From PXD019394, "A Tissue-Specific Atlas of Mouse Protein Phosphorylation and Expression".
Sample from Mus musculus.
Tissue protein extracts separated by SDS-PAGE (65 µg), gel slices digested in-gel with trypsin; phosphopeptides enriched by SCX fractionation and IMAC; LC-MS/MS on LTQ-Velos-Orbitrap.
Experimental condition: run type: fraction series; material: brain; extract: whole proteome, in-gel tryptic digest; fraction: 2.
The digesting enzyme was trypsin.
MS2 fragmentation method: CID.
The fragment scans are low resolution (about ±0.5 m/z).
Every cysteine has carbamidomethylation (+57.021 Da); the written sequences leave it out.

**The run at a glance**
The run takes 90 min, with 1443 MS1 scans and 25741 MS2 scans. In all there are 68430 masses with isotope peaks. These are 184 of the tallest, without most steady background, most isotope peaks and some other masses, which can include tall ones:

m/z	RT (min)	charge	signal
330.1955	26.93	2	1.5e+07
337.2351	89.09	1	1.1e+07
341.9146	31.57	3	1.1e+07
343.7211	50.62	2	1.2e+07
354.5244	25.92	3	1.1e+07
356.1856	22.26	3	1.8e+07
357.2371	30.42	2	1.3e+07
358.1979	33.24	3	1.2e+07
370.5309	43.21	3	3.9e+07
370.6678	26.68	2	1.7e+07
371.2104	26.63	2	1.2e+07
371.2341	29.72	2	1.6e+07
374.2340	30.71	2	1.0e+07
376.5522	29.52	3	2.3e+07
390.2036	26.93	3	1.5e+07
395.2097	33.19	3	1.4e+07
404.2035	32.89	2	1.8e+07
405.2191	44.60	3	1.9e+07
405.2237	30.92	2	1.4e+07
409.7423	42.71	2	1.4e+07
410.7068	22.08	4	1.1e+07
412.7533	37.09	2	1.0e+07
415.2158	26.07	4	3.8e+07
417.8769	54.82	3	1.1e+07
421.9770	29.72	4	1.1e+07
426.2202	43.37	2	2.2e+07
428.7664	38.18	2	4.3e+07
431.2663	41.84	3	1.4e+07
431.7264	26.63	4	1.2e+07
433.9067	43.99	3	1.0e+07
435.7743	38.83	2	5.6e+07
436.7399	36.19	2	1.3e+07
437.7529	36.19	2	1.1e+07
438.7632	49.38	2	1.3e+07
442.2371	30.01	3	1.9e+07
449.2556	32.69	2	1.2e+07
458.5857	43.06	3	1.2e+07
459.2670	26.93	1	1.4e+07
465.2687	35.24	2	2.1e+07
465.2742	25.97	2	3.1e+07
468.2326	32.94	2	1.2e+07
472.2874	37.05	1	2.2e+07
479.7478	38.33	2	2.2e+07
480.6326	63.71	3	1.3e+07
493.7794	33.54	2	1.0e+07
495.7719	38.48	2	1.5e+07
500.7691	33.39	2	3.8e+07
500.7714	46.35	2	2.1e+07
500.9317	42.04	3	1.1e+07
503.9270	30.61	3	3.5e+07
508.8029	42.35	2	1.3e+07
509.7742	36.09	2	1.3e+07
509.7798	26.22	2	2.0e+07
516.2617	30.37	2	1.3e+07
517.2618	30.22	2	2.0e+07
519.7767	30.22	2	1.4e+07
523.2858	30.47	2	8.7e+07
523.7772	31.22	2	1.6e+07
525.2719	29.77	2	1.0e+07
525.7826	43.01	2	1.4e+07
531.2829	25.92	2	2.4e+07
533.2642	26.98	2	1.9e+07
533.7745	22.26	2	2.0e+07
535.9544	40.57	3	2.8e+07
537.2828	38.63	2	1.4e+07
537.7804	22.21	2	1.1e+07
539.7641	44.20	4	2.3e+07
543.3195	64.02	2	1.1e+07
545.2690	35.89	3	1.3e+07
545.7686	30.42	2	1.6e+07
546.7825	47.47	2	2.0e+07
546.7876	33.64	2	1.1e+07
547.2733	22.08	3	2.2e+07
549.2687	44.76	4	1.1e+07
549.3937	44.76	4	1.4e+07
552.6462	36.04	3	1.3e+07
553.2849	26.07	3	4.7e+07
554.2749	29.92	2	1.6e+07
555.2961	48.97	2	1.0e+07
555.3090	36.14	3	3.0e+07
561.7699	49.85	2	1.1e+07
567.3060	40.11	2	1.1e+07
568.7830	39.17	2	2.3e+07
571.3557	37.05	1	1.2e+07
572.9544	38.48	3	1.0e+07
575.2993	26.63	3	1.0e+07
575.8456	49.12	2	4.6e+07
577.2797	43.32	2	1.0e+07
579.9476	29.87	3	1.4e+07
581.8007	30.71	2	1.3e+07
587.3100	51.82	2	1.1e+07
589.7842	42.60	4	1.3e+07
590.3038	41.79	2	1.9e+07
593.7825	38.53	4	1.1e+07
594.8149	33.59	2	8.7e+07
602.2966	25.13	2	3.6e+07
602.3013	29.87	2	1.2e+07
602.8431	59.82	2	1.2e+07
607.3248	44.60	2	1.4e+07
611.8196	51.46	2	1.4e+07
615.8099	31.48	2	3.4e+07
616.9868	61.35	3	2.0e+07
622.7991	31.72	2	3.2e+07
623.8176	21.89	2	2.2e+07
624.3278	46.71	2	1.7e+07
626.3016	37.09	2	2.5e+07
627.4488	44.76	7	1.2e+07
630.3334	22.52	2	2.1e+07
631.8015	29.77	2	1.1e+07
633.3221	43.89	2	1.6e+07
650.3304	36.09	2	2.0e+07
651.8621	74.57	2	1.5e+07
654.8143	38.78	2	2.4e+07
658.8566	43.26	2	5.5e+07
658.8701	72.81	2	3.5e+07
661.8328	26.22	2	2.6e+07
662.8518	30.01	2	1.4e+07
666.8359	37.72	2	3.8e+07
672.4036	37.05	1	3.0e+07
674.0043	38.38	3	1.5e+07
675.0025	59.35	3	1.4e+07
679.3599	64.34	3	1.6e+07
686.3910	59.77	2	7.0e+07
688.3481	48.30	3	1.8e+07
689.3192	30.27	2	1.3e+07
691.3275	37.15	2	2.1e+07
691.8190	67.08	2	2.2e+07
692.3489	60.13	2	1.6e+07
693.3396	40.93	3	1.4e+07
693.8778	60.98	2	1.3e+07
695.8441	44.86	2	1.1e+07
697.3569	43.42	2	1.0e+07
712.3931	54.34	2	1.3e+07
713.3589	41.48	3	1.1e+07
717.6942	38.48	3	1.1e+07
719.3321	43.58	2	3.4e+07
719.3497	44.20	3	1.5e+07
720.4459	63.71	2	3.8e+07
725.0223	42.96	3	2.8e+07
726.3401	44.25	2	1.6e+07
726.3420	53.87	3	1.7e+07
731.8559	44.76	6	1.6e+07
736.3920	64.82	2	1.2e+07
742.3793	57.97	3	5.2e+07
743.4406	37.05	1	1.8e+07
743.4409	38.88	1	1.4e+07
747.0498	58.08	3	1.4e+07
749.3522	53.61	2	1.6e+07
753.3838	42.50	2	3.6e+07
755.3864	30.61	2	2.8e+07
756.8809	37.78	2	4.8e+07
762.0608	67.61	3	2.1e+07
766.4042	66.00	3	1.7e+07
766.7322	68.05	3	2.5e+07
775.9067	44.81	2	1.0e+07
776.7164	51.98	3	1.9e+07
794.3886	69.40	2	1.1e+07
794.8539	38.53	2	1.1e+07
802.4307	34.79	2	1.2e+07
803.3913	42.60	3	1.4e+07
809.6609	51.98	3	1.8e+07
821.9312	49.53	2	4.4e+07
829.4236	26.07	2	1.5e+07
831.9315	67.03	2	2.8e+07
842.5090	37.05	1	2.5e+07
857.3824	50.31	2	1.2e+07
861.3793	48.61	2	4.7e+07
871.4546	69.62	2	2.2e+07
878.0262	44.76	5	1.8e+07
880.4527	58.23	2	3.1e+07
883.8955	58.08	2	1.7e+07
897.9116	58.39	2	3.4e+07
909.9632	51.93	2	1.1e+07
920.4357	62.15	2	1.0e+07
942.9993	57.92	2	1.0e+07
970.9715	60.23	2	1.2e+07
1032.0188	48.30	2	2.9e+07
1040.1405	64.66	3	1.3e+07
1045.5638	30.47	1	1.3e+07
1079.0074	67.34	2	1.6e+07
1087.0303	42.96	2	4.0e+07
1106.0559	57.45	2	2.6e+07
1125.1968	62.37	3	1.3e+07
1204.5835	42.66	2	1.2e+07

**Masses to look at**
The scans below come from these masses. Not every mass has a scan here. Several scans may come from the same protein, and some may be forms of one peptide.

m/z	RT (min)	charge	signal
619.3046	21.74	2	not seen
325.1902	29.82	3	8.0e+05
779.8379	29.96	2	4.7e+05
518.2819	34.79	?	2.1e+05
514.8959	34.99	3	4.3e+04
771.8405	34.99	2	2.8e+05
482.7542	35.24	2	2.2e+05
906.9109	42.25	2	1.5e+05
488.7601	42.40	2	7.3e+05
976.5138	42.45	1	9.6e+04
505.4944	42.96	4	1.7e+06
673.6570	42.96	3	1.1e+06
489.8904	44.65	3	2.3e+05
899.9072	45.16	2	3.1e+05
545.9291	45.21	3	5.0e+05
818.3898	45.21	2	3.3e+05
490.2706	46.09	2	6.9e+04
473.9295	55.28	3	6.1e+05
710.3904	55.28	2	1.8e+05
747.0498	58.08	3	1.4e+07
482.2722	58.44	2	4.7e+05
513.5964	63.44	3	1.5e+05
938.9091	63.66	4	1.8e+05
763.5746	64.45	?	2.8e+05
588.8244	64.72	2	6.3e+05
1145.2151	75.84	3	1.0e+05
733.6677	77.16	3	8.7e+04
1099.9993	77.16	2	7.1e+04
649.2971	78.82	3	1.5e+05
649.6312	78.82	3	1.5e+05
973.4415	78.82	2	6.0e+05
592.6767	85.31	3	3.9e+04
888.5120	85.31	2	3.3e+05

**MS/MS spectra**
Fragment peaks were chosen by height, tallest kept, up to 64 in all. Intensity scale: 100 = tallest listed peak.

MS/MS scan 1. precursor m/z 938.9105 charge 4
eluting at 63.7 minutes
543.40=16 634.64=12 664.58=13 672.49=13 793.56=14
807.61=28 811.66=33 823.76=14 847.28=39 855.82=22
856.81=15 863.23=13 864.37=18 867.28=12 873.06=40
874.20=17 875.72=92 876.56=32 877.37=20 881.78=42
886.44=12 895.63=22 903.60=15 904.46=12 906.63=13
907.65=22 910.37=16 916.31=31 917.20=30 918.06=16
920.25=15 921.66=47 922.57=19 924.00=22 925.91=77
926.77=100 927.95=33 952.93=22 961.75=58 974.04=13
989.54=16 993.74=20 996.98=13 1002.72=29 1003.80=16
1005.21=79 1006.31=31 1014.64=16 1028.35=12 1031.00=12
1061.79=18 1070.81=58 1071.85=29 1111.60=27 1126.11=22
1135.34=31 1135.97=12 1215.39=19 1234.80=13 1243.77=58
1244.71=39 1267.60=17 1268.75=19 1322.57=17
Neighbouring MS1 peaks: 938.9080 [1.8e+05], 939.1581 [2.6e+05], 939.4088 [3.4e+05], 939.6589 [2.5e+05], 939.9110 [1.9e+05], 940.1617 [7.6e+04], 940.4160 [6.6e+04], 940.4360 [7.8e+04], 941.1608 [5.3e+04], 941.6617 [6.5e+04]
Interpreted peaks:
925.91 y16++
961.75 y17++ +A
1005.21 y18++ +S
1070.81 y19++ +M
1135.34 y20++ +E
1215.39 y21++ +C
1243.77 y22++ +G
881.78 y24+++ +GV
1111.60 b9
1267.60 b11 +GV
807.61 b14++ +GCE
873.06 b15++ +M
916.31 b16++ +S
1002.72 b18++ +AT
1031.00 b19++ +G
Sequence: SSCHSLYLYGVGCEMSATGNTTQMSVDHDEFLR
Certainty: highly likely, 90%
Alternative assignments: none

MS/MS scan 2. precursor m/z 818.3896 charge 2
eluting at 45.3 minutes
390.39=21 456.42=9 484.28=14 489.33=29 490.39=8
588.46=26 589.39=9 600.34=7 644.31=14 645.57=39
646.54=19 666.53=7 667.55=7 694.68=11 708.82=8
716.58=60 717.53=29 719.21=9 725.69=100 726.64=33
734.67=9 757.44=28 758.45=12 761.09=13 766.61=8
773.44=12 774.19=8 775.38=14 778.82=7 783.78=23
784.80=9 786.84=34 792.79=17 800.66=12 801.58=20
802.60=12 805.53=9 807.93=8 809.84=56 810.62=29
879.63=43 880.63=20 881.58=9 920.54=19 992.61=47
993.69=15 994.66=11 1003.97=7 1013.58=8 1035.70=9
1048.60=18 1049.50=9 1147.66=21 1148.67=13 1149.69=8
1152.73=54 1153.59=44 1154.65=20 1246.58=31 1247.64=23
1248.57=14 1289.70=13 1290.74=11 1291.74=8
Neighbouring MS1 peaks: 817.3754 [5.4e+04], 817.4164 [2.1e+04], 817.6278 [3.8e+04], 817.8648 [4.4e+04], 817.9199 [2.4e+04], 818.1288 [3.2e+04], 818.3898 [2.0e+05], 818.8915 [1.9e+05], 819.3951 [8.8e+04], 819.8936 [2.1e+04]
Interpreted peaks:
390.39 y3 +SQR
489.33 y4 +V
588.46 y5 +V
716.58 y6 +Q
879.63 y7 +Y
992.61 y8 +L
1152.73 y9 +C
1289.70 y10 +H
645.57 y10++
725.69 y11++ +C
484.28 b4
644.31 b5 +C
757.44 b6 +L
920.54 b7 +Y
1048.60 b8 +Q
1147.66 b9 +V
1246.58 b10 +V
456.42 a4
809.84 precursor-H2O++
490.39 y4 M+1
589.39 y5 M+1
717.53 y6 M+1
758.45 b6 M+1
880.63 y7 M+1
993.69 y8 M+1
1049.50 b8 M+1
1148.67 b9 M+1
1153.59 y9 M+1
1247.64 b10 M+1
1290.74 y10 M+1
Sequence: SVCHCLYQVVSQR
Certainty: almost certain, 99%
Alternative assignments: none

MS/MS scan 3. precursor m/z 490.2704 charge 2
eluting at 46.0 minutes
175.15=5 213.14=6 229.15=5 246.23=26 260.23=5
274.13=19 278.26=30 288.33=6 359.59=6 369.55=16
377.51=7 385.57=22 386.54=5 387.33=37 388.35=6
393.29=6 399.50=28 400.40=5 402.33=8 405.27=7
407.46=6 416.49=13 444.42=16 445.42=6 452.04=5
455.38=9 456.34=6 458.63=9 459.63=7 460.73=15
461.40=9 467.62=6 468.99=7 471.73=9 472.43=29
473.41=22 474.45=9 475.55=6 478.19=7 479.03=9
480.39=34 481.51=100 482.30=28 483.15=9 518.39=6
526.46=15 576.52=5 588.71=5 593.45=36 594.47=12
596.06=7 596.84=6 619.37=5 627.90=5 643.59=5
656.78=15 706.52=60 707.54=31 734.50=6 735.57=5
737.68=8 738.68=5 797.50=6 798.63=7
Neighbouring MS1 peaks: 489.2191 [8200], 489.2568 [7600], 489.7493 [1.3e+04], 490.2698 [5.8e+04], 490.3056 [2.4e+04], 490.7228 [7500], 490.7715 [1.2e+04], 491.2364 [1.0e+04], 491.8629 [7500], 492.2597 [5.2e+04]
Interpreted peaks:
393.29 y3 +M[+15.9949]VK
480.39 y4 +S
593.45 y5 +L
706.52 y6 +L
274.13 b2 +CL
387.33 b3 +L
734.50 b6 +LSM[+15.9949]
472.43 a4
246.23 y2 or a2
481.51 precursor-H2O++
388.35 b3 M+1
594.47 y5 M+1
707.54 y6 M+1
Sequence: CLLLSM[+15.9949]VK
Certainty: almost certain, 99%
Alternative assignments: none

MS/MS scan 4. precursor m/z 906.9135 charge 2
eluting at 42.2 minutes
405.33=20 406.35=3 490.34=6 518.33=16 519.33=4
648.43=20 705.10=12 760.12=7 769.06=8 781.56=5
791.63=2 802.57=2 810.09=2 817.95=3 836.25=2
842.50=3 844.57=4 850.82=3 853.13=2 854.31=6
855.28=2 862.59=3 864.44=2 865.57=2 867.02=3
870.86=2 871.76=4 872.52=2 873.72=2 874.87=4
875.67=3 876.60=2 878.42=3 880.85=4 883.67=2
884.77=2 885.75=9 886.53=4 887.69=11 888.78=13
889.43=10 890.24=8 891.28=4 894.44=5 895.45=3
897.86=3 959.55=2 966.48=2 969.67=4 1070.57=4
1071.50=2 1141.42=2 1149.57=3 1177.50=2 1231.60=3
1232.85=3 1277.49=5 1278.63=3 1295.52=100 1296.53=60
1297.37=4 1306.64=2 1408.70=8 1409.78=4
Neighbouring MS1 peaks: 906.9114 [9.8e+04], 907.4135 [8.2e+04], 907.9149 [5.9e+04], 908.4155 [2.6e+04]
Interpreted peaks:
1070.57 y9
1295.52 y11 +PQ
648.43 y11++
1408.70 y12 +I
705.10 y12++
769.06 y13++ +Q
405.33 b3 +LYQ
518.33 b4 +I
844.57 b7 +PQT
959.55 b8 +D
1177.50 b10 +M[+15.9949]A
1306.64 b11 +E
1277.49 y11-H2O
406.35 b3 M+1
519.33 b4 M+1
1071.50 y9 M+1
1296.53 y11 M+1
1409.78 y12 M+1
Sequence: LYQIPQTDM[+15.9949]AECAEK
Certainty: almost certain, 99%
Alternative assignments: none

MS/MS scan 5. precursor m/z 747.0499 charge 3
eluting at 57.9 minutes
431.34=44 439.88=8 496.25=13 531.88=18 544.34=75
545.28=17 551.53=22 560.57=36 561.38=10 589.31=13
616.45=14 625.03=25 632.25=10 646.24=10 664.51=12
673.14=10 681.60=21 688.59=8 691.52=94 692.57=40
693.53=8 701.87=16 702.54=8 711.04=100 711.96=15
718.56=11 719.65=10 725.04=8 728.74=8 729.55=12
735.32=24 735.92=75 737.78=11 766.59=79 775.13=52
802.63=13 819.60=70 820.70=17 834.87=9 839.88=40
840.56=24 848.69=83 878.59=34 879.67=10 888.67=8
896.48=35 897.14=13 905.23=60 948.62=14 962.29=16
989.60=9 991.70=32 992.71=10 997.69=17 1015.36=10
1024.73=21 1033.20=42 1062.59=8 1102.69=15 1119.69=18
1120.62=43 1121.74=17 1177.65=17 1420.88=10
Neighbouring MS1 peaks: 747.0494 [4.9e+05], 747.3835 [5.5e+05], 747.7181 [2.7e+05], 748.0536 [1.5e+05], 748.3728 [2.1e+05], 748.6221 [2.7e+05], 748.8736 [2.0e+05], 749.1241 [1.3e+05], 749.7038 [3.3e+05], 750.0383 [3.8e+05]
Interpreted peaks:
991.70 y9
1119.69 y10 +Q
560.57 y10++
1120.62 b10
625.03 b11++ +Q
839.88 b15++
1033.20 b19++
728.74 y13-H2O++
766.59 b14-H2O++
989.60 b18++ or b9-H2O
1102.69 b10-H2O or y10-NH3
992.71 y9 M+1
1121.74 b10 M+1
Sequence: SFLGSCLELLQTSLEADISR
Certainty: more likely than not, 80%
Alternative assignments: none

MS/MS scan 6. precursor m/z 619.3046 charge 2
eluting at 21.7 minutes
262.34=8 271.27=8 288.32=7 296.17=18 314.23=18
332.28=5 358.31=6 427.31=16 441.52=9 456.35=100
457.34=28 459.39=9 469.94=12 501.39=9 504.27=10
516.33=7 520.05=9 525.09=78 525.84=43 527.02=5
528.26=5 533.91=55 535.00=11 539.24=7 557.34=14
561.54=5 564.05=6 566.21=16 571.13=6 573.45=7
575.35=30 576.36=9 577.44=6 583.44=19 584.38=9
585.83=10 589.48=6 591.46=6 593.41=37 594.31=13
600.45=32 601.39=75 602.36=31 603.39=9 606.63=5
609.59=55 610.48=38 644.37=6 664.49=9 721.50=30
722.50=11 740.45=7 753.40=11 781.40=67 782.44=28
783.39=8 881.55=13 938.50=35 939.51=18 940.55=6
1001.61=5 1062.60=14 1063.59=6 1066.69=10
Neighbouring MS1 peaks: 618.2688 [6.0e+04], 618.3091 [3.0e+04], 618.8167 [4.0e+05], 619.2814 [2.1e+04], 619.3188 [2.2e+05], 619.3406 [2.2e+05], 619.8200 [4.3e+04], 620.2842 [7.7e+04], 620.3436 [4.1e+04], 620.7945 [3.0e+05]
Interpreted peaks:
288.32 y2 +IR
456.35 y4 +PA
593.41 y5 +H
664.49 y6 +A
721.50 y7 +G
881.55 y8 +C
441.52 y8++
938.50 y9 +G
469.94 y9++
1066.69 y10 +Q
533.91 y10++
583.44 y11++ +V
516.33 b5
573.45 b6 +G
644.37 b7 +A
781.40 b8 +H
1062.60 b11 +PAI
575.35 y5-H2O
753.40 a8
609.59 precursor-H2O++
457.34 y4 M+1
594.31 y5 M+1
722.50 y7 M+1
782.44 b8 M+1
939.51 y9 M+1
1063.59 b11 M+1
Sequence: AVQGCGAHPAIR picked at isotope +1
Certainty: highly likely, 90%
Alternative assignments: none

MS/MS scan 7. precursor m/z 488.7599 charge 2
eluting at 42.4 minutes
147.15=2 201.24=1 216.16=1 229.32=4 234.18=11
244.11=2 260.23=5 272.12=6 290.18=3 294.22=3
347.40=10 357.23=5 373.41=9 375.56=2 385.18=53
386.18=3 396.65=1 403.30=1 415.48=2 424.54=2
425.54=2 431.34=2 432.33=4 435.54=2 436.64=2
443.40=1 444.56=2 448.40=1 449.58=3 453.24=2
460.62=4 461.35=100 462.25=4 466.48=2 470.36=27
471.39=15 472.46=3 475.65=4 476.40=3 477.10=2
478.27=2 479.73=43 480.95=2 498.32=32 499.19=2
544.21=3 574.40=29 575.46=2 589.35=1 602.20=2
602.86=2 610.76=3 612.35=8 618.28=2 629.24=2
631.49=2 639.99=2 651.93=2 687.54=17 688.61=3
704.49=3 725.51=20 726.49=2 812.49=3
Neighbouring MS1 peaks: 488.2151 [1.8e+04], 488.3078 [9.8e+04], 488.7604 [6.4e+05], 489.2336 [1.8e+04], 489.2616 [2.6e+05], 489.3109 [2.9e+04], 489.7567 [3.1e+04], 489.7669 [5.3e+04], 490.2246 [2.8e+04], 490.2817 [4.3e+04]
Interpreted peaks:
147.15 y1 +K
234.18 y2 +S
347.40 y3 +I
461.35 y4 +N
574.40 y5 +I
687.54 y6 +L
290.18 b2 +EC
272.12 b2-H2O
385.18 b3-H2O
498.32 b4-H2O
612.35 b5-H2O
725.51 b6-H2O
812.49 b7-H2O
479.73 precursor-H2O++
462.25 y4 M+1
499.19 b4-H2O M+1
575.46 y5 M+1
688.61 y6 M+1
Sequence: ECLINISK
Certainty: almost certain, 99%
Alternative assignments: none

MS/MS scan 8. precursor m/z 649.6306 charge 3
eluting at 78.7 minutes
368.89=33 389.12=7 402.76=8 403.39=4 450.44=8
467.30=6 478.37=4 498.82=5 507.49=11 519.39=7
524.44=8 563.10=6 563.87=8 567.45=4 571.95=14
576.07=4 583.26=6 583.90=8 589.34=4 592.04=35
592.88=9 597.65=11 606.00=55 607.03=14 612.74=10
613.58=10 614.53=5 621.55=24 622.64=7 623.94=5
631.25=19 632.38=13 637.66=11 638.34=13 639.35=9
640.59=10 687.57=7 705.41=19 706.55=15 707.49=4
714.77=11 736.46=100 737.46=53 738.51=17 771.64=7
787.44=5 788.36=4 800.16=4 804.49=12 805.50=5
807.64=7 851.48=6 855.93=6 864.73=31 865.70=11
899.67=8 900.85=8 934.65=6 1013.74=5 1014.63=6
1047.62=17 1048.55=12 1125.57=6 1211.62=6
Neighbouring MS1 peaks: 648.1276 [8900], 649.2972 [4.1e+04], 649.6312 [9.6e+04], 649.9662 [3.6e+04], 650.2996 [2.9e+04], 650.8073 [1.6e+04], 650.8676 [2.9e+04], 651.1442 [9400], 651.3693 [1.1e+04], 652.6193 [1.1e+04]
Interpreted peaks:
736.46 y6
368.89 y6++
899.67 y7 +Y
450.44 y7++
507.49 y8++ +N
571.95 y9++ +E
621.55 y10++ +V
714.77 y11++ +W
771.64 y12++ +N
864.73 y13++ +W
519.39 b4
705.41 b5 +W
804.49 b6 +V
467.30 b7++ +E
1047.62 b8 +N
606.00 b9++ +Y
787.44 b6-NH3
737.46 y6 M+1
805.50 b6 M+1
1048.55 b8 M+1
Sequence: AFWNWVENYPDEFTK picked at isotope +1
Certainty: about even, 45%
Alternative assignments: AFWNWVEN[+0.9840]YPDEFTK, about even, 45%; AFWN[+0.9840]WVENYPDEFTK, less likely, 5%
Deamidation and a 13C precursor both add about 1 Da.

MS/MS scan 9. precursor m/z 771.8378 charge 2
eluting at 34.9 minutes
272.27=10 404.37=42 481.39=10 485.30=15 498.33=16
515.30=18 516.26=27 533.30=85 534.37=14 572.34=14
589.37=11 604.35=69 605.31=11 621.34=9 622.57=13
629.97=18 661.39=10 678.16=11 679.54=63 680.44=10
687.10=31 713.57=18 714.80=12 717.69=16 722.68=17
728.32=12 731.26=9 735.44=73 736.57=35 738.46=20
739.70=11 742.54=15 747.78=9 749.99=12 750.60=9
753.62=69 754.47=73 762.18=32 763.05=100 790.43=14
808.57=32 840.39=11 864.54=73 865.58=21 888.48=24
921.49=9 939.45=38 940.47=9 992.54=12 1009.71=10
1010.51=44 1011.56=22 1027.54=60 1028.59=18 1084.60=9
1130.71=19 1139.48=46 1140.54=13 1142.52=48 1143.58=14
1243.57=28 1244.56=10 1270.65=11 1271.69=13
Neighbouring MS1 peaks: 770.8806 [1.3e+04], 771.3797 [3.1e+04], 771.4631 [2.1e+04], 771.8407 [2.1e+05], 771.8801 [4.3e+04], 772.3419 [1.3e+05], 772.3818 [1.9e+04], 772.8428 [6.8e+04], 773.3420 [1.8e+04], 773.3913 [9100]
Interpreted peaks:
404.37 y3 +TQR
533.30 y4 +E
604.35 y5 +A
735.44 y6 +M
864.54 y7 +E
1027.54 y8 +Y
1142.52 y9 +D
1243.57 y10 +T
622.57 y10++
687.10 y11++ +E
516.26 b5
939.45 b8 +YEM
1010.51 b9 +A
1139.48 b10 +E
515.30 y4-H2O
498.33 b5-H2O
661.39 b6-H2O
790.43 b7-H2O
921.49 b8-H2O
992.54 b9-H2O
272.27 a3
763.05 precursor-H2O++
534.37 y4 M+1
605.31 y5 M+1
736.57 y6 M+1
865.58 y7 M+1
940.47 b8 M+1
1011.56 b9 M+1
1028.59 y8 M+1
1140.54 b10 M+1
1143.58 y9 M+1
1244.56 y10 M+1
Sequence: VAETDYEMAETQR
Certainty: almost certain, 99%
Alternative assignments: none

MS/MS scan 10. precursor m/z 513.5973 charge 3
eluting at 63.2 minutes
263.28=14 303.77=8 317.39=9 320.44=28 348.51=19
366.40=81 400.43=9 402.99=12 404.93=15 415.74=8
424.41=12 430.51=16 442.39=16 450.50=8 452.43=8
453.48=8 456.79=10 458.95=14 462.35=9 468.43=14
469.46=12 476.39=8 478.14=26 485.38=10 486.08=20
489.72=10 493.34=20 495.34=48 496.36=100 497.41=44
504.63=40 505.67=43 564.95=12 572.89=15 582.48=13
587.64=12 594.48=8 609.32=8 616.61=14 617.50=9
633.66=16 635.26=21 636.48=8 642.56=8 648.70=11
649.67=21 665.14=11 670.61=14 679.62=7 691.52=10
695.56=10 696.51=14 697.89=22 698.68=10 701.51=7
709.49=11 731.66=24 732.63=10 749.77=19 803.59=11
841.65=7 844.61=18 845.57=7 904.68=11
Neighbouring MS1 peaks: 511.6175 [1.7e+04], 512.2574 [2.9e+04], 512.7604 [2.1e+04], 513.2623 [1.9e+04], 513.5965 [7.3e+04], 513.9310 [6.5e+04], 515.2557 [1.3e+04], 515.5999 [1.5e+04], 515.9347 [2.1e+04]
Interpreted peaks:
430.51 y3 +WPK
731.66 y5 +DW
366.40 y5++
844.61 y6 +L
701.51 y13++
695.56 b8
348.51 b8++
404.93 b9++ +L
462.35 b10++ +D
648.70 b12++ +WW
616.61 y4 or y11++
732.63 y5 M+1
845.57 y6 M+1
Sequence: HGLGTASALDWWPK
Certainty: highly likely, 95%
Alternative assignments: none

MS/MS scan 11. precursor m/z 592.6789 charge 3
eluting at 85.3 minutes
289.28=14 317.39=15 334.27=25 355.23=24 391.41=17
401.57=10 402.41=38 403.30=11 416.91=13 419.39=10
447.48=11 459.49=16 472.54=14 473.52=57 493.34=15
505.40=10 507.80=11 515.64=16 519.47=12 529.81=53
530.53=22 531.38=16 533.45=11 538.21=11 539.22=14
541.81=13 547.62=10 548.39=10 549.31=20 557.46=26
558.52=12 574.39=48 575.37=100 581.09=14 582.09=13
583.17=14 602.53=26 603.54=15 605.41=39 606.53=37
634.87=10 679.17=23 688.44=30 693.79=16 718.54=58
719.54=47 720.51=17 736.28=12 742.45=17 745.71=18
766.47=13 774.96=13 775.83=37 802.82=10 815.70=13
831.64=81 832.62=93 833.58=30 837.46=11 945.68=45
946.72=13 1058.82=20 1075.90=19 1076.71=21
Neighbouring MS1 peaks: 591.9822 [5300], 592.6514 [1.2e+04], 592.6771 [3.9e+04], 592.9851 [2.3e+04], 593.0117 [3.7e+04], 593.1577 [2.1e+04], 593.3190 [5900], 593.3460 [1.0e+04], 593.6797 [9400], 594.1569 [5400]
Interpreted peaks:
605.41 y5
718.54 y6 +L
693.79 y12++
391.41 b3 +NLY
832.62 b7
945.68 b8 +I
1058.82 b9 +I
815.70 b14++
574.39 b5-NH3
529.81 y9++ or b9++
831.64 y7 or y14++
833.58 b7 M+1
946.72 b8 M+1
Sequence: NLYLSQLIILDTLEK
Certainty: almost certain, 99%
Alternative assignments: none

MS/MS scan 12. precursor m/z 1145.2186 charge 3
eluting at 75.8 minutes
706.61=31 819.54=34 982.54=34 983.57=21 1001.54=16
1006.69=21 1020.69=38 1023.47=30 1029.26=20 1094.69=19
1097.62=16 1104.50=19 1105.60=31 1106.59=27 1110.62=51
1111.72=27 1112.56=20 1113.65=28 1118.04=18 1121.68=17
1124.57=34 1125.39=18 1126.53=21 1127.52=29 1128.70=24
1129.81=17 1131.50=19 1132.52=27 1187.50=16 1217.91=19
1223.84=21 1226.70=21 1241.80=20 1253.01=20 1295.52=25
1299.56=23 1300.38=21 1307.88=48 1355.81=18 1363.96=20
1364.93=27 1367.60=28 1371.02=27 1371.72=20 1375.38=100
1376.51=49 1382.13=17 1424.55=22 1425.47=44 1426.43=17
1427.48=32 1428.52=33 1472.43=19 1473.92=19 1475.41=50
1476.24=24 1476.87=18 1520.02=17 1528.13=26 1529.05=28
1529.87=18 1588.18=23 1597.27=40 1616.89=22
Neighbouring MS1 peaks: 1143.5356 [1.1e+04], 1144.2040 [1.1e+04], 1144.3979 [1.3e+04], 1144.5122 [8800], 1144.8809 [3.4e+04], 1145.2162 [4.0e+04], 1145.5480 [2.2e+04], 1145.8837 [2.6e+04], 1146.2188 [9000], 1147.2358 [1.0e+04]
Interpreted peaks:
706.61 y6
819.54 y7 +I
982.54 y8 +Y
1110.62 y9 +Q
1223.84 y10 +L
1023.47 y17++
1187.50 y20++ +DNV
1295.52 y22++ +SE
1375.38 y23++ +C
1475.41 y25++ +TV
1105.60 b19++
1307.88 b22++ +LQY
1371.72 b12-NH3
983.57 y8 M+1
1111.72 y9 M+1
Sequence: LQELTVCSEDNVDVHDIELLQYINVDCAK picked at isotope +1
Certainty: more likely than not, 75%
Alternative assignments: LQELTVCSEDN[+0.9840]VDVHDIELLQYINVDCAK, less likely, 10%
Deamidation and a 13C precursor both add about 1 Da.

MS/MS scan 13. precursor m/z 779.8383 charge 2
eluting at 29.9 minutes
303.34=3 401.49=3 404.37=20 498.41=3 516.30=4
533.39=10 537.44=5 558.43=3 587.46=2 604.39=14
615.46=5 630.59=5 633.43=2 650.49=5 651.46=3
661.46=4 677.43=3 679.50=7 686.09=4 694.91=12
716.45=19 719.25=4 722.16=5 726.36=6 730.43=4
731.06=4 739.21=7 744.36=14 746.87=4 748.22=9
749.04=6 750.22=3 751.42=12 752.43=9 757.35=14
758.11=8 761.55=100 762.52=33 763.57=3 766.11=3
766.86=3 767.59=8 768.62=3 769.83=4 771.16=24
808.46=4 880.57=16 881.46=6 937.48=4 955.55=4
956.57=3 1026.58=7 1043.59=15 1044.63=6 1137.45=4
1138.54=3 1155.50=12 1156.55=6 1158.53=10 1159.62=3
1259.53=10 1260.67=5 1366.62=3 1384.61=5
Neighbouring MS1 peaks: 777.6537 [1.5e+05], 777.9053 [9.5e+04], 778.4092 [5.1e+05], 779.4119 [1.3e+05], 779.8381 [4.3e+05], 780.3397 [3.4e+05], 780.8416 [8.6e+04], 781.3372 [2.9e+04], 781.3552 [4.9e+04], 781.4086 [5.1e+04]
Compared with scan 9, the neutral mass is about 16.00 Da heavier. Shared peaks include scan 9's y3, y4 and y5. Shifted by that mass: that scan's b8 to 955.55, b10 to 1155.50, y6 to 751.42, y7 to 880.57, y8 to 1043.59.
Interpreted peaks:
303.34 y2 +QR
404.37 y3 +T
533.39 y4 +E
604.39 y5 +A
751.42 y6 +M[+15.9949]
880.57 y7 +E
1043.59 y8 +Y
1158.53 y9 +D
1259.53 y10 +T
630.59 y10++
694.91 y11++ +E
730.43 y12++ +A
401.49 b4
679.50 b6 +DY
808.46 b7 +E
955.55 b8 +M[+15.9949]
1155.50 b10 +AE
1384.61 b12 +TQ
587.46 y5-NH3
498.41 b5-H2O
661.46 b6-H2O
937.48 b8-H2O
1137.45 b10-H2O
1366.62 b12-H2O
771.16 precursor-H2O++
881.46 y7 M+1
1044.63 y8 M+1
1138.54 b10-H2O M+1
1156.55 b10 M+1
1159.62 y9 M+1
1260.67 y10 M+1
Sequence: VAETDYEM[+15.9949]AETQR
Certainty: almost certain, 99%
Alternative assignments: none

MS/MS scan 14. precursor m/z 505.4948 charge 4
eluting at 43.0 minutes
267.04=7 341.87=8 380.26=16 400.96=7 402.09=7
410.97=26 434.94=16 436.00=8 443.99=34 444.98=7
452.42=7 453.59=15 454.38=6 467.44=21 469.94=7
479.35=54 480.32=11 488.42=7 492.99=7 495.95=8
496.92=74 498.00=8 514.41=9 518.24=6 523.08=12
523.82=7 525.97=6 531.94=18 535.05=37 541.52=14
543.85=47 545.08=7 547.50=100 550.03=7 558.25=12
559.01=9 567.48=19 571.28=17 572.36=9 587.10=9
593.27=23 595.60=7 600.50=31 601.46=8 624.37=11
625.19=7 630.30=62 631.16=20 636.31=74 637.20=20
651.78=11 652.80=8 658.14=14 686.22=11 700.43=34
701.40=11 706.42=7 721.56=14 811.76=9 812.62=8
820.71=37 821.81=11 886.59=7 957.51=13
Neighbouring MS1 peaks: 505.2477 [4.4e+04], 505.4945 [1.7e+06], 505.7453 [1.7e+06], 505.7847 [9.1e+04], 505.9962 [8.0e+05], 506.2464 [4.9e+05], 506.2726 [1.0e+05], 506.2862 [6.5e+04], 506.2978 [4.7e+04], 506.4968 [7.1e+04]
Interpreted peaks:
571.28 y5
700.43 y6 +E
886.59 y7 +W
443.99 y7++
957.51 y8 +A
479.35 y8++
543.85 y9++ +E
600.50 y10++ +I
686.22 y12++ +GN
721.56 y13++ +A
820.71 y15++ +PT
547.50 y15+++
593.27 y16+++ +H
636.31 y17+++ +E
380.26 b3 +IEH
706.42 b7
410.97 b8++ +N
467.44 b9++ +I
531.94 b10++ +E
567.48 b11++ +A
572.36 y5 M+1
701.40 y6 M+1
Sequence: IEHPTAGNIEAWEDTHAK
Certainty: almost certain, 99%
Alternative assignments: none

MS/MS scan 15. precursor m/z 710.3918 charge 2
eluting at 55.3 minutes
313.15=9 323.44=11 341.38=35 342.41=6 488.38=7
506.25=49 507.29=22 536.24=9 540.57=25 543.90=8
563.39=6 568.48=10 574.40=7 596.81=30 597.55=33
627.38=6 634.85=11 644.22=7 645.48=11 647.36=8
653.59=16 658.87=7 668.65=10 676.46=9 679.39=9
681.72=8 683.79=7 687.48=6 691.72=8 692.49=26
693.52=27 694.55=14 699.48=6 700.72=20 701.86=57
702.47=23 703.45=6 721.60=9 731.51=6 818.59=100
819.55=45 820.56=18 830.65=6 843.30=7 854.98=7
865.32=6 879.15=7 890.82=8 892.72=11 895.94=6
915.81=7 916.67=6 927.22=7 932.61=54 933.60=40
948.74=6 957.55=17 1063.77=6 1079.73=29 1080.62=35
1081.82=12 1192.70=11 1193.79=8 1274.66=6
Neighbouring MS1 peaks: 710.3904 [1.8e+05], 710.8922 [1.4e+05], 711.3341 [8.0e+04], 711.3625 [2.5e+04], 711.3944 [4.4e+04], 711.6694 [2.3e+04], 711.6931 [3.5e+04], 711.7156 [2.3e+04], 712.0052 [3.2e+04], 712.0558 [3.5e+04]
Interpreted peaks:
721.60 y6
818.59 y7 +P
932.61 y8 +N
1079.73 y9 +F
540.57 y9++
1192.70 y10 +L
653.59 y11++ +L
341.38 b3 +NLL
699.48 b6 +FNP
323.44 b3-H2O
574.40 a5
506.25 y4 or b9++
701.86 precursor-H2O++
819.55 y7 M+1
933.60 y8 M+1
1193.79 y10 M+1
Sequence: NLLFNPSKPFSR
Certainty: almost certain, 99%
Alternative assignments: none

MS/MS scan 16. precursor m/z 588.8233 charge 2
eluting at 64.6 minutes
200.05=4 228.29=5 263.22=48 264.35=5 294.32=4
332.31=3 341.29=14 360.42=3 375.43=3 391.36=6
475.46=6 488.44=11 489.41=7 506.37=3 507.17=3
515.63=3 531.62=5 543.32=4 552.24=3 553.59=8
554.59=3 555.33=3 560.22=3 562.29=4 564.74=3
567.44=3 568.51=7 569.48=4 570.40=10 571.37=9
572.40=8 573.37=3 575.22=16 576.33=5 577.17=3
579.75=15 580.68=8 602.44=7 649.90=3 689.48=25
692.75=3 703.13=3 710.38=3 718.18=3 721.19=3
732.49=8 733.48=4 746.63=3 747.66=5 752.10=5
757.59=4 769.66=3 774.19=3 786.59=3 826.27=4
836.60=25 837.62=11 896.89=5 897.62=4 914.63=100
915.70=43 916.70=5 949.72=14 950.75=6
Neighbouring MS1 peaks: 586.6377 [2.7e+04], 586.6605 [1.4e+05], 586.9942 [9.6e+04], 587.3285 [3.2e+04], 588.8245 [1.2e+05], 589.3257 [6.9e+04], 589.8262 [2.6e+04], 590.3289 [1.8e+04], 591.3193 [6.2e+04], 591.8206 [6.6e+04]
Compared with scan 15, this peptide measures about 243.14 Da lighter. Recurring here: scan 15's b3. Moved by the same mass: scan 15's y8 to 689.48 (y6 here), y9 to 836.60 (y7 here), y10 to 949.72 (y8 here).
Interpreted peaks:
263.22 y2 +PF
391.36 y3 +K
689.48 y6 +NPS
836.60 y7 +F
949.72 y8 +L
228.29 b2 +NL
341.29 b3 +L
488.44 b4 +F
602.44 b5 +N
786.59 b7 +PS
914.63 b8 +K
897.62 b8-NH3
579.75 precursor-H2O++
837.62 y7 M+1
915.70 b8 M+1
950.75 y8 M+1
Sequence: NLLFNPSKPF
Certainty: almost certain, 99%
Alternative assignments: none

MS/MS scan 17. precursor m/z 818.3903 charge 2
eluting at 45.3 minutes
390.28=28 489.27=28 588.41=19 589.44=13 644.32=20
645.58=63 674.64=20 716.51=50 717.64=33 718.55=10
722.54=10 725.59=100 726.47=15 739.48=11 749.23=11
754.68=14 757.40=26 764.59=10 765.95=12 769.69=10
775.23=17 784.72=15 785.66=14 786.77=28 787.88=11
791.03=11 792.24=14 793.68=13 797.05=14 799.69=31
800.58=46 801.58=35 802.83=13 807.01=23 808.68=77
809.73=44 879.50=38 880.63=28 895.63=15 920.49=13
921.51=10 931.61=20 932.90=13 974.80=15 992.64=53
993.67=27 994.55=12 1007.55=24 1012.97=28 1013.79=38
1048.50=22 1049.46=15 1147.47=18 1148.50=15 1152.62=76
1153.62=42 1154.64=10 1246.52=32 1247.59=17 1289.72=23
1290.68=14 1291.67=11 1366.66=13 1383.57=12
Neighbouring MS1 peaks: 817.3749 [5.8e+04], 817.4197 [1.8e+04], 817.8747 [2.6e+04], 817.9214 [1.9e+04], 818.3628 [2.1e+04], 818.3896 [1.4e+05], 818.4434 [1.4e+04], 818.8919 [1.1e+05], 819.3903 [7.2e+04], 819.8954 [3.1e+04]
Same precursor as scan 2 and at about the same time. The peaks in common include that scan's y5, y6, y7, y8, y9, y10, y10++ and y11++.
Interpreted peaks:
390.28 y3 +SQR
489.27 y4 +V
588.41 y5 +V
716.51 y6 +Q
879.50 y7 +Y
992.64 y8 +L
1152.62 y9 +C
1289.72 y10 +H
645.58 y10++
725.59 y11++ +C
775.23 y12++ +V
644.32 b5
757.40 b6 +L
920.49 b7 +Y
1048.50 b8 +Q
1147.47 b9 +V
1246.52 b10 +V
993.67 y8 M+1
1049.46 b8 M+1
1148.50 b9 M+1
1153.62 y9 M+1
1247.59 b10 M+1
1290.68 y10 M+1
Sequence: SVCHCLYQVVSQR
Certainty: almost certain, 99%
Alternative assignments: none

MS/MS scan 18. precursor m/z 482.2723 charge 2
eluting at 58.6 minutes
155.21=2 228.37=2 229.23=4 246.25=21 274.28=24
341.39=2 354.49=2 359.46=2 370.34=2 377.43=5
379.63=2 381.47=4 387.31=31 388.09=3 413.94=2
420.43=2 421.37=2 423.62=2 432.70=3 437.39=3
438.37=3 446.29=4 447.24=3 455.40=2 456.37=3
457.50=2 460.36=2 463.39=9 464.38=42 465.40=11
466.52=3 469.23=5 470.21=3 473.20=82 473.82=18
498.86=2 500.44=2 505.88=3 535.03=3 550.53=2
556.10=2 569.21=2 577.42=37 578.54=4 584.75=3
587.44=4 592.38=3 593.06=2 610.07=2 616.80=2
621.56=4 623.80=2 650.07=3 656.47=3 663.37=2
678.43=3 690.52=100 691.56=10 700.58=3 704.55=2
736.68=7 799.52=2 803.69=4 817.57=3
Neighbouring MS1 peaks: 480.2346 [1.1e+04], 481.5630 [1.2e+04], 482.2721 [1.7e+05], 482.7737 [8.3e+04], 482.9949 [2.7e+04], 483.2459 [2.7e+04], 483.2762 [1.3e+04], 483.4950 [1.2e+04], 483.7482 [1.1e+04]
Relative to scan 3, this peptide measures about 16.00 Da lighter. Recurring here: that scan's b2 and b3. Moved by the same mass: scan 3's y3 to 377.43, y4 to 464.38, y5 to 577.42, y6 to 690.52.
Interpreted peaks:
377.43 y3 +MVK
464.38 y4 +S
577.42 y5 +L
690.52 y6 +L
803.69 y7 +L
274.28 b2 +CL
387.31 b3 +L
500.44 b4 +L
587.44 b5 +S
817.57 b7 +MV
228.37 y2-H2O
229.23 y2-NH3
446.29 y4-H2O
799.52 b7-H2O
246.25 y2 or a2
473.20 precursor-H2O++
465.40 y4 M+1
578.54 y5 M+1
691.56 y6 M+1
Sequence: CLLLSMVK
Certainty: almost certain, 99%
Alternative assignments: none

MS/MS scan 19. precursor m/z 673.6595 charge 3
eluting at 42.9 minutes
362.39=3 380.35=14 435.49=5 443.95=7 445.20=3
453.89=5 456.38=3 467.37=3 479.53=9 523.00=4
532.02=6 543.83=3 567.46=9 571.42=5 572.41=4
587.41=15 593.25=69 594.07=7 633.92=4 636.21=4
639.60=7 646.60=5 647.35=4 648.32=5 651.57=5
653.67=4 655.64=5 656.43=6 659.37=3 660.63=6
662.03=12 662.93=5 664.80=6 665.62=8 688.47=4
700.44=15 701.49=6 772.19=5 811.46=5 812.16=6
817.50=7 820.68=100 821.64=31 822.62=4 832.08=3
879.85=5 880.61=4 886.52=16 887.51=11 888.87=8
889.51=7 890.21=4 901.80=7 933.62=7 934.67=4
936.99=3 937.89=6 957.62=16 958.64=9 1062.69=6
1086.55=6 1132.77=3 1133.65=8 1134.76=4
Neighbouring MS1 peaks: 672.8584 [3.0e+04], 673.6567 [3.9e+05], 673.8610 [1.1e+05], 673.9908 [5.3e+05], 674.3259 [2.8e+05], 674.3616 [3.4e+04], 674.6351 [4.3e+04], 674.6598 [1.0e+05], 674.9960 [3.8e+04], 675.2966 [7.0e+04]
Same neutral mass as scan 14, at another charge and at about the same time. The peaks in common include that scan's y5, y6, y7, y8, y8++, y9++, y15++ and y16+++.
Interpreted peaks:
456.38 y4
571.42 y5 +D
700.44 y6 +E
886.52 y7 +W
957.62 y8 +A
479.53 y8++
1086.55 y9 +E
543.83 y9++
820.68 y15++
888.87 y16++ +H
593.25 y16+++
380.35 b3 +IEH
933.62 b9
467.37 b9++
1062.69 b10 +E
532.02 b10++
1133.65 b11 +A
567.46 b11++
688.47 b7-H2O
587.41 y16-H2O+++ or y16-NH3+++
701.49 y6 M+1
887.51 y7 M+1
934.67 b9 M+1
958.64 y8 M+1
1134.76 b11 M+1
Sequence: IEHPTAGNIEAWEDTHAK
Certainty: almost certain, 99%
Alternative assignments: none

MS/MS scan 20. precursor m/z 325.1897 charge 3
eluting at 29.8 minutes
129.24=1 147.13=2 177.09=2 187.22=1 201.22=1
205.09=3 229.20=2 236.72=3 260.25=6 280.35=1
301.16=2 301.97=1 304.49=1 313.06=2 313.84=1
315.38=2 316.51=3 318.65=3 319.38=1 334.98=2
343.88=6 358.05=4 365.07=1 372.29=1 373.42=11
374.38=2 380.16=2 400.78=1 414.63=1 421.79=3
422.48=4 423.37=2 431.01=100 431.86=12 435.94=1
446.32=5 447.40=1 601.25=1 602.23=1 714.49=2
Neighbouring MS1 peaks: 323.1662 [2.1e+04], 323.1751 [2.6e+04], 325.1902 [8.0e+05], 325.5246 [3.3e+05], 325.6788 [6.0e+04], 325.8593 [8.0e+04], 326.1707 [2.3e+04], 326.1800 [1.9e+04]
Interpreted peaks:
260.25 y2 +LK
431.01 y7++
236.72 b4++
301.16 b5++ +E
358.05 b6++ +L
421.79 y7-H2O++
373.42 y3 or y6++
Sequence: LDDKELLK
Certainty: more likely than not, 75%
Alternative assignments: LDKDEIIK, less likely, 20%
More than one sequence is compatible with the scan.

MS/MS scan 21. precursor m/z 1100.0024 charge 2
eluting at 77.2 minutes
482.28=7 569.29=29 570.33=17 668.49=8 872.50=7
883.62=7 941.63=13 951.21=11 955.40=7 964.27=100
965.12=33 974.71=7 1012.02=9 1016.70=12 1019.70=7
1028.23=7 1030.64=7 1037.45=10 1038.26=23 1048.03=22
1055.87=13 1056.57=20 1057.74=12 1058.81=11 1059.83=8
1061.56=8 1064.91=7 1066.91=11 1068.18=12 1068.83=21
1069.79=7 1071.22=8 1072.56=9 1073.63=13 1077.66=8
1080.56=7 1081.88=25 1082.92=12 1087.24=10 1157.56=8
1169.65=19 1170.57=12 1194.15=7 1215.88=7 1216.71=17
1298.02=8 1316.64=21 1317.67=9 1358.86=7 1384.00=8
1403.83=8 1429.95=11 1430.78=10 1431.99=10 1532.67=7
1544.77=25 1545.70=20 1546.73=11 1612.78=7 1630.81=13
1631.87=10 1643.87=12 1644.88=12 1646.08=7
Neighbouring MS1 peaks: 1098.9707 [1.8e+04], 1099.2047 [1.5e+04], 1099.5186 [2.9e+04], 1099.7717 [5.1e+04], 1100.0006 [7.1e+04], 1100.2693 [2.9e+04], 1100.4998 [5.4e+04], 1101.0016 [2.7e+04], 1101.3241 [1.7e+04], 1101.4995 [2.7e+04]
Interpreted peaks:
482.28 y3 +CFR
569.29 y4 +S
668.49 y5 +V
941.63 y7 +CL
1056.57 y8 +D
1169.65 y9 +I
1316.64 y10 +M[+15.9949]
1544.77 y12 +DL
1643.87 y13 +V
964.27 y16++ +PAD
1028.23 y17++ +Q
883.62 b9
1030.64 b10 +M[+15.9949]
1630.81 b15
1612.78 b15-H2O
1057.74 y8 M+1
1170.57 y9 M+1
1317.67 y10 M+1
1545.70 y12 M+1
1631.87 b15 M+1
1644.88 y13 M+1
Sequence: GSQPADVDLM[+15.9949]IDCLVSCFR
Certainty: almost certain, 99%
Alternative assignments: none

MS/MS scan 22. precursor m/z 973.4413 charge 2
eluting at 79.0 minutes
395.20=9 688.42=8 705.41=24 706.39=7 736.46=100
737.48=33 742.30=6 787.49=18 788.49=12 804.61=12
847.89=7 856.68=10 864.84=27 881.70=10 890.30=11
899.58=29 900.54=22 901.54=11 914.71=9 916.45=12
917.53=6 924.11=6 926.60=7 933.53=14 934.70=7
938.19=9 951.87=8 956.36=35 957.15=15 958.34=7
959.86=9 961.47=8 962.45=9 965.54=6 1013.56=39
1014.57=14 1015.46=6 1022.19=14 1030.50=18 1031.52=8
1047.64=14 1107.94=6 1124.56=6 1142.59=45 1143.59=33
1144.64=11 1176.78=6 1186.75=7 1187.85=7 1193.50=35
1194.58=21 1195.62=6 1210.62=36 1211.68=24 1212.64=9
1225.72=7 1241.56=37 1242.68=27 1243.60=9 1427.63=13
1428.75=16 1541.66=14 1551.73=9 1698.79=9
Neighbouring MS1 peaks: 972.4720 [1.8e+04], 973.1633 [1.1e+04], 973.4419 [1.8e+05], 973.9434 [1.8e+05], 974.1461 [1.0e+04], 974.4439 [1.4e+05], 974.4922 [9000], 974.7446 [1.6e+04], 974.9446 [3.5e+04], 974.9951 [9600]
Interpreted peaks:
395.20 y3 +FTK
736.46 y6 +PDE
899.58 y7 +Y
1013.56 y8 +N
1142.59 y9 +E
1241.56 y10 +V
1427.63 y11 +W
1541.66 y12 +N
938.19 y14++ +FW
705.41 b5
804.61 b6 +V
933.53 b7 +E
1047.64 b8 +N
1210.62 b9 +Y
1551.73 b12 +PDE
1698.79 b13 +F
1124.56 y9-H2O
688.42 b5-NH3
787.49 b6-NH3
916.45 b7-NH3
1030.50 b8-NH3
1193.50 b9-NH3
706.39 b5 M+1
737.48 y6 M+1
788.49 b6-NH3 M+1
917.53 b7-NH3 M+1
934.70 b7 M+1
1014.57 y8 M+1
1031.52 b8-NH3 M+1
1143.59 y9 M+1
1194.58 b9-NH3 M+1
1211.68 b9 M+1
1242.68 y10 M+1
Sequence: AFWNWVENYPDEFTK
Certainty: almost certain, 99%
Alternative assignments: none

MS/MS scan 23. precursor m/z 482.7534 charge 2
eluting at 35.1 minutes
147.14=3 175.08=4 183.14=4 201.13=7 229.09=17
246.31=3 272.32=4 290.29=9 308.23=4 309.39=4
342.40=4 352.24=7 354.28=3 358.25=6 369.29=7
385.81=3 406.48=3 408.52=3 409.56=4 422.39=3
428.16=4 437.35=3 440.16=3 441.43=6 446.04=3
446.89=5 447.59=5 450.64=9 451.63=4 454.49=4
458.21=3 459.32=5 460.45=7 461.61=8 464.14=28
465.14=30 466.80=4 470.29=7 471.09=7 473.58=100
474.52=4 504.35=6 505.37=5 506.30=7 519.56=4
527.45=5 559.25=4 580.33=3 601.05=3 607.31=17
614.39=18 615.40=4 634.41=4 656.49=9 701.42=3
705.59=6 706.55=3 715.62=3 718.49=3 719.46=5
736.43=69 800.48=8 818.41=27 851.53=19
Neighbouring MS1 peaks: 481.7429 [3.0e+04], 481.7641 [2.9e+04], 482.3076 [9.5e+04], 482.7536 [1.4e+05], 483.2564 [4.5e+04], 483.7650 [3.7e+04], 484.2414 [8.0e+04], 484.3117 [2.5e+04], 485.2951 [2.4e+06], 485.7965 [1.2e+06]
Interpreted peaks:
147.14 y1 +K
246.31 y2 +V
506.30 y4 +M[+15.9949]L
607.31 y5 +T
736.43 y6 +E
851.53 y7 +D
229.09 b2 +LD
358.25 b3 +E
459.32 b4 +T
818.41 b7 +M[+15.9949]LV
718.49 y6-H2O
701.42 b6-H2O
800.48 b7-H2O
201.13 a2
473.58 precursor-H2O++
Sequence: LDETM[+15.9949]LVK
Certainty: almost certain, 99%
Alternative assignments: none

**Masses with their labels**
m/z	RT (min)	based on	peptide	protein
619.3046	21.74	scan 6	AVQGCGAHPAIR picked at isotope +1	Nf1
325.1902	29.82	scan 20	LDDKELLK (uncertain)	Rab3gap2, if the peptide is right
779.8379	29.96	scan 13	VAETDYEM[+15.9949]AETQR	a variant or close relative of Nf1
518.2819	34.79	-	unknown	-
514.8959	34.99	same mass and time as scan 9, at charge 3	VAETDYEMAETQR	a variant or close relative of Nf1
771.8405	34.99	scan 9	VAETDYEMAETQR	a variant or close relative of Nf1
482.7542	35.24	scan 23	LDETM[+15.9949]LVK	Nf1
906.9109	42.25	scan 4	LYQIPQTDM[+15.9949]AECAEK	Nf1
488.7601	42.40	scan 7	ECLINISK	Nf1
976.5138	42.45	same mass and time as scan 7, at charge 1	ECLINISK	Nf1
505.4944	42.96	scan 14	IEHPTAGNIEAWEDTHAK	Nf1
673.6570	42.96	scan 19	IEHPTAGNIEAWEDTHAK	Nf1
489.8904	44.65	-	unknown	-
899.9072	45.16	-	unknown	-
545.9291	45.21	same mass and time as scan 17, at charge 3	SVCHCLYQVVSQR	a variant or close relative of Nf1
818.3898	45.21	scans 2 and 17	SVCHCLYQVVSQR	a variant or close relative of Nf1
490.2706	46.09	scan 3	CLLLSM[+15.9949]VK	Nf1
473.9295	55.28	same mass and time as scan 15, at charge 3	NLLFNPSKPFSR	Nf1
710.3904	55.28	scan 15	NLLFNPSKPFSR	Nf1
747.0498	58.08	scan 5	SFLGSCLELLQTSLEADISR (uncertain)	Rab3gap2, if the peptide is right
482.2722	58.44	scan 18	CLLLSMVK	Nf1
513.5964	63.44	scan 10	HGLGTASALDWWPK	a variant or close relative of Nf1
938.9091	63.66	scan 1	SSCHSLYLYGVGCEMSATGNTTQMSVDHDEFLR	Nf1
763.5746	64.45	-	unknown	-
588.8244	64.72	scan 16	NLLFNPSKPF	Nf1
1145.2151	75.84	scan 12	LQELTVCSEDNVDVHDIELLQYINVDCAK picked at isotope +1 (uncertain)	Nf1
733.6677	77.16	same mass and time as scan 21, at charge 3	GSQPADVDLM[+15.9949]IDCLVSCFR	Nf1
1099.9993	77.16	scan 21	GSQPADVDLM[+15.9949]IDCLVSCFR	Nf1
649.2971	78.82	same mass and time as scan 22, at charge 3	AFWNWVENYPDEFTK	Nf1
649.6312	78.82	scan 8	AFWNWVENYPDEFTK picked at isotope +1 (uncertain)	Nf1
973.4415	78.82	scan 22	AFWNWVENYPDEFTK	Nf1
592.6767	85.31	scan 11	NLYLSQLIILDTLEK	Nf1
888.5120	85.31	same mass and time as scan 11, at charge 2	NLYLSQLIILDTLEK	Nf1

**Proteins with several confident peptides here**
- Scans 1, 2, 3, 4, 6, 7, 8, 9, 10, 11, 12, 13, 14, 15, 16, 17, 18, 19, 21, 22 and 23: 16 peptides of Neurofibromin (Nf1, Q04690) or of its close relatives.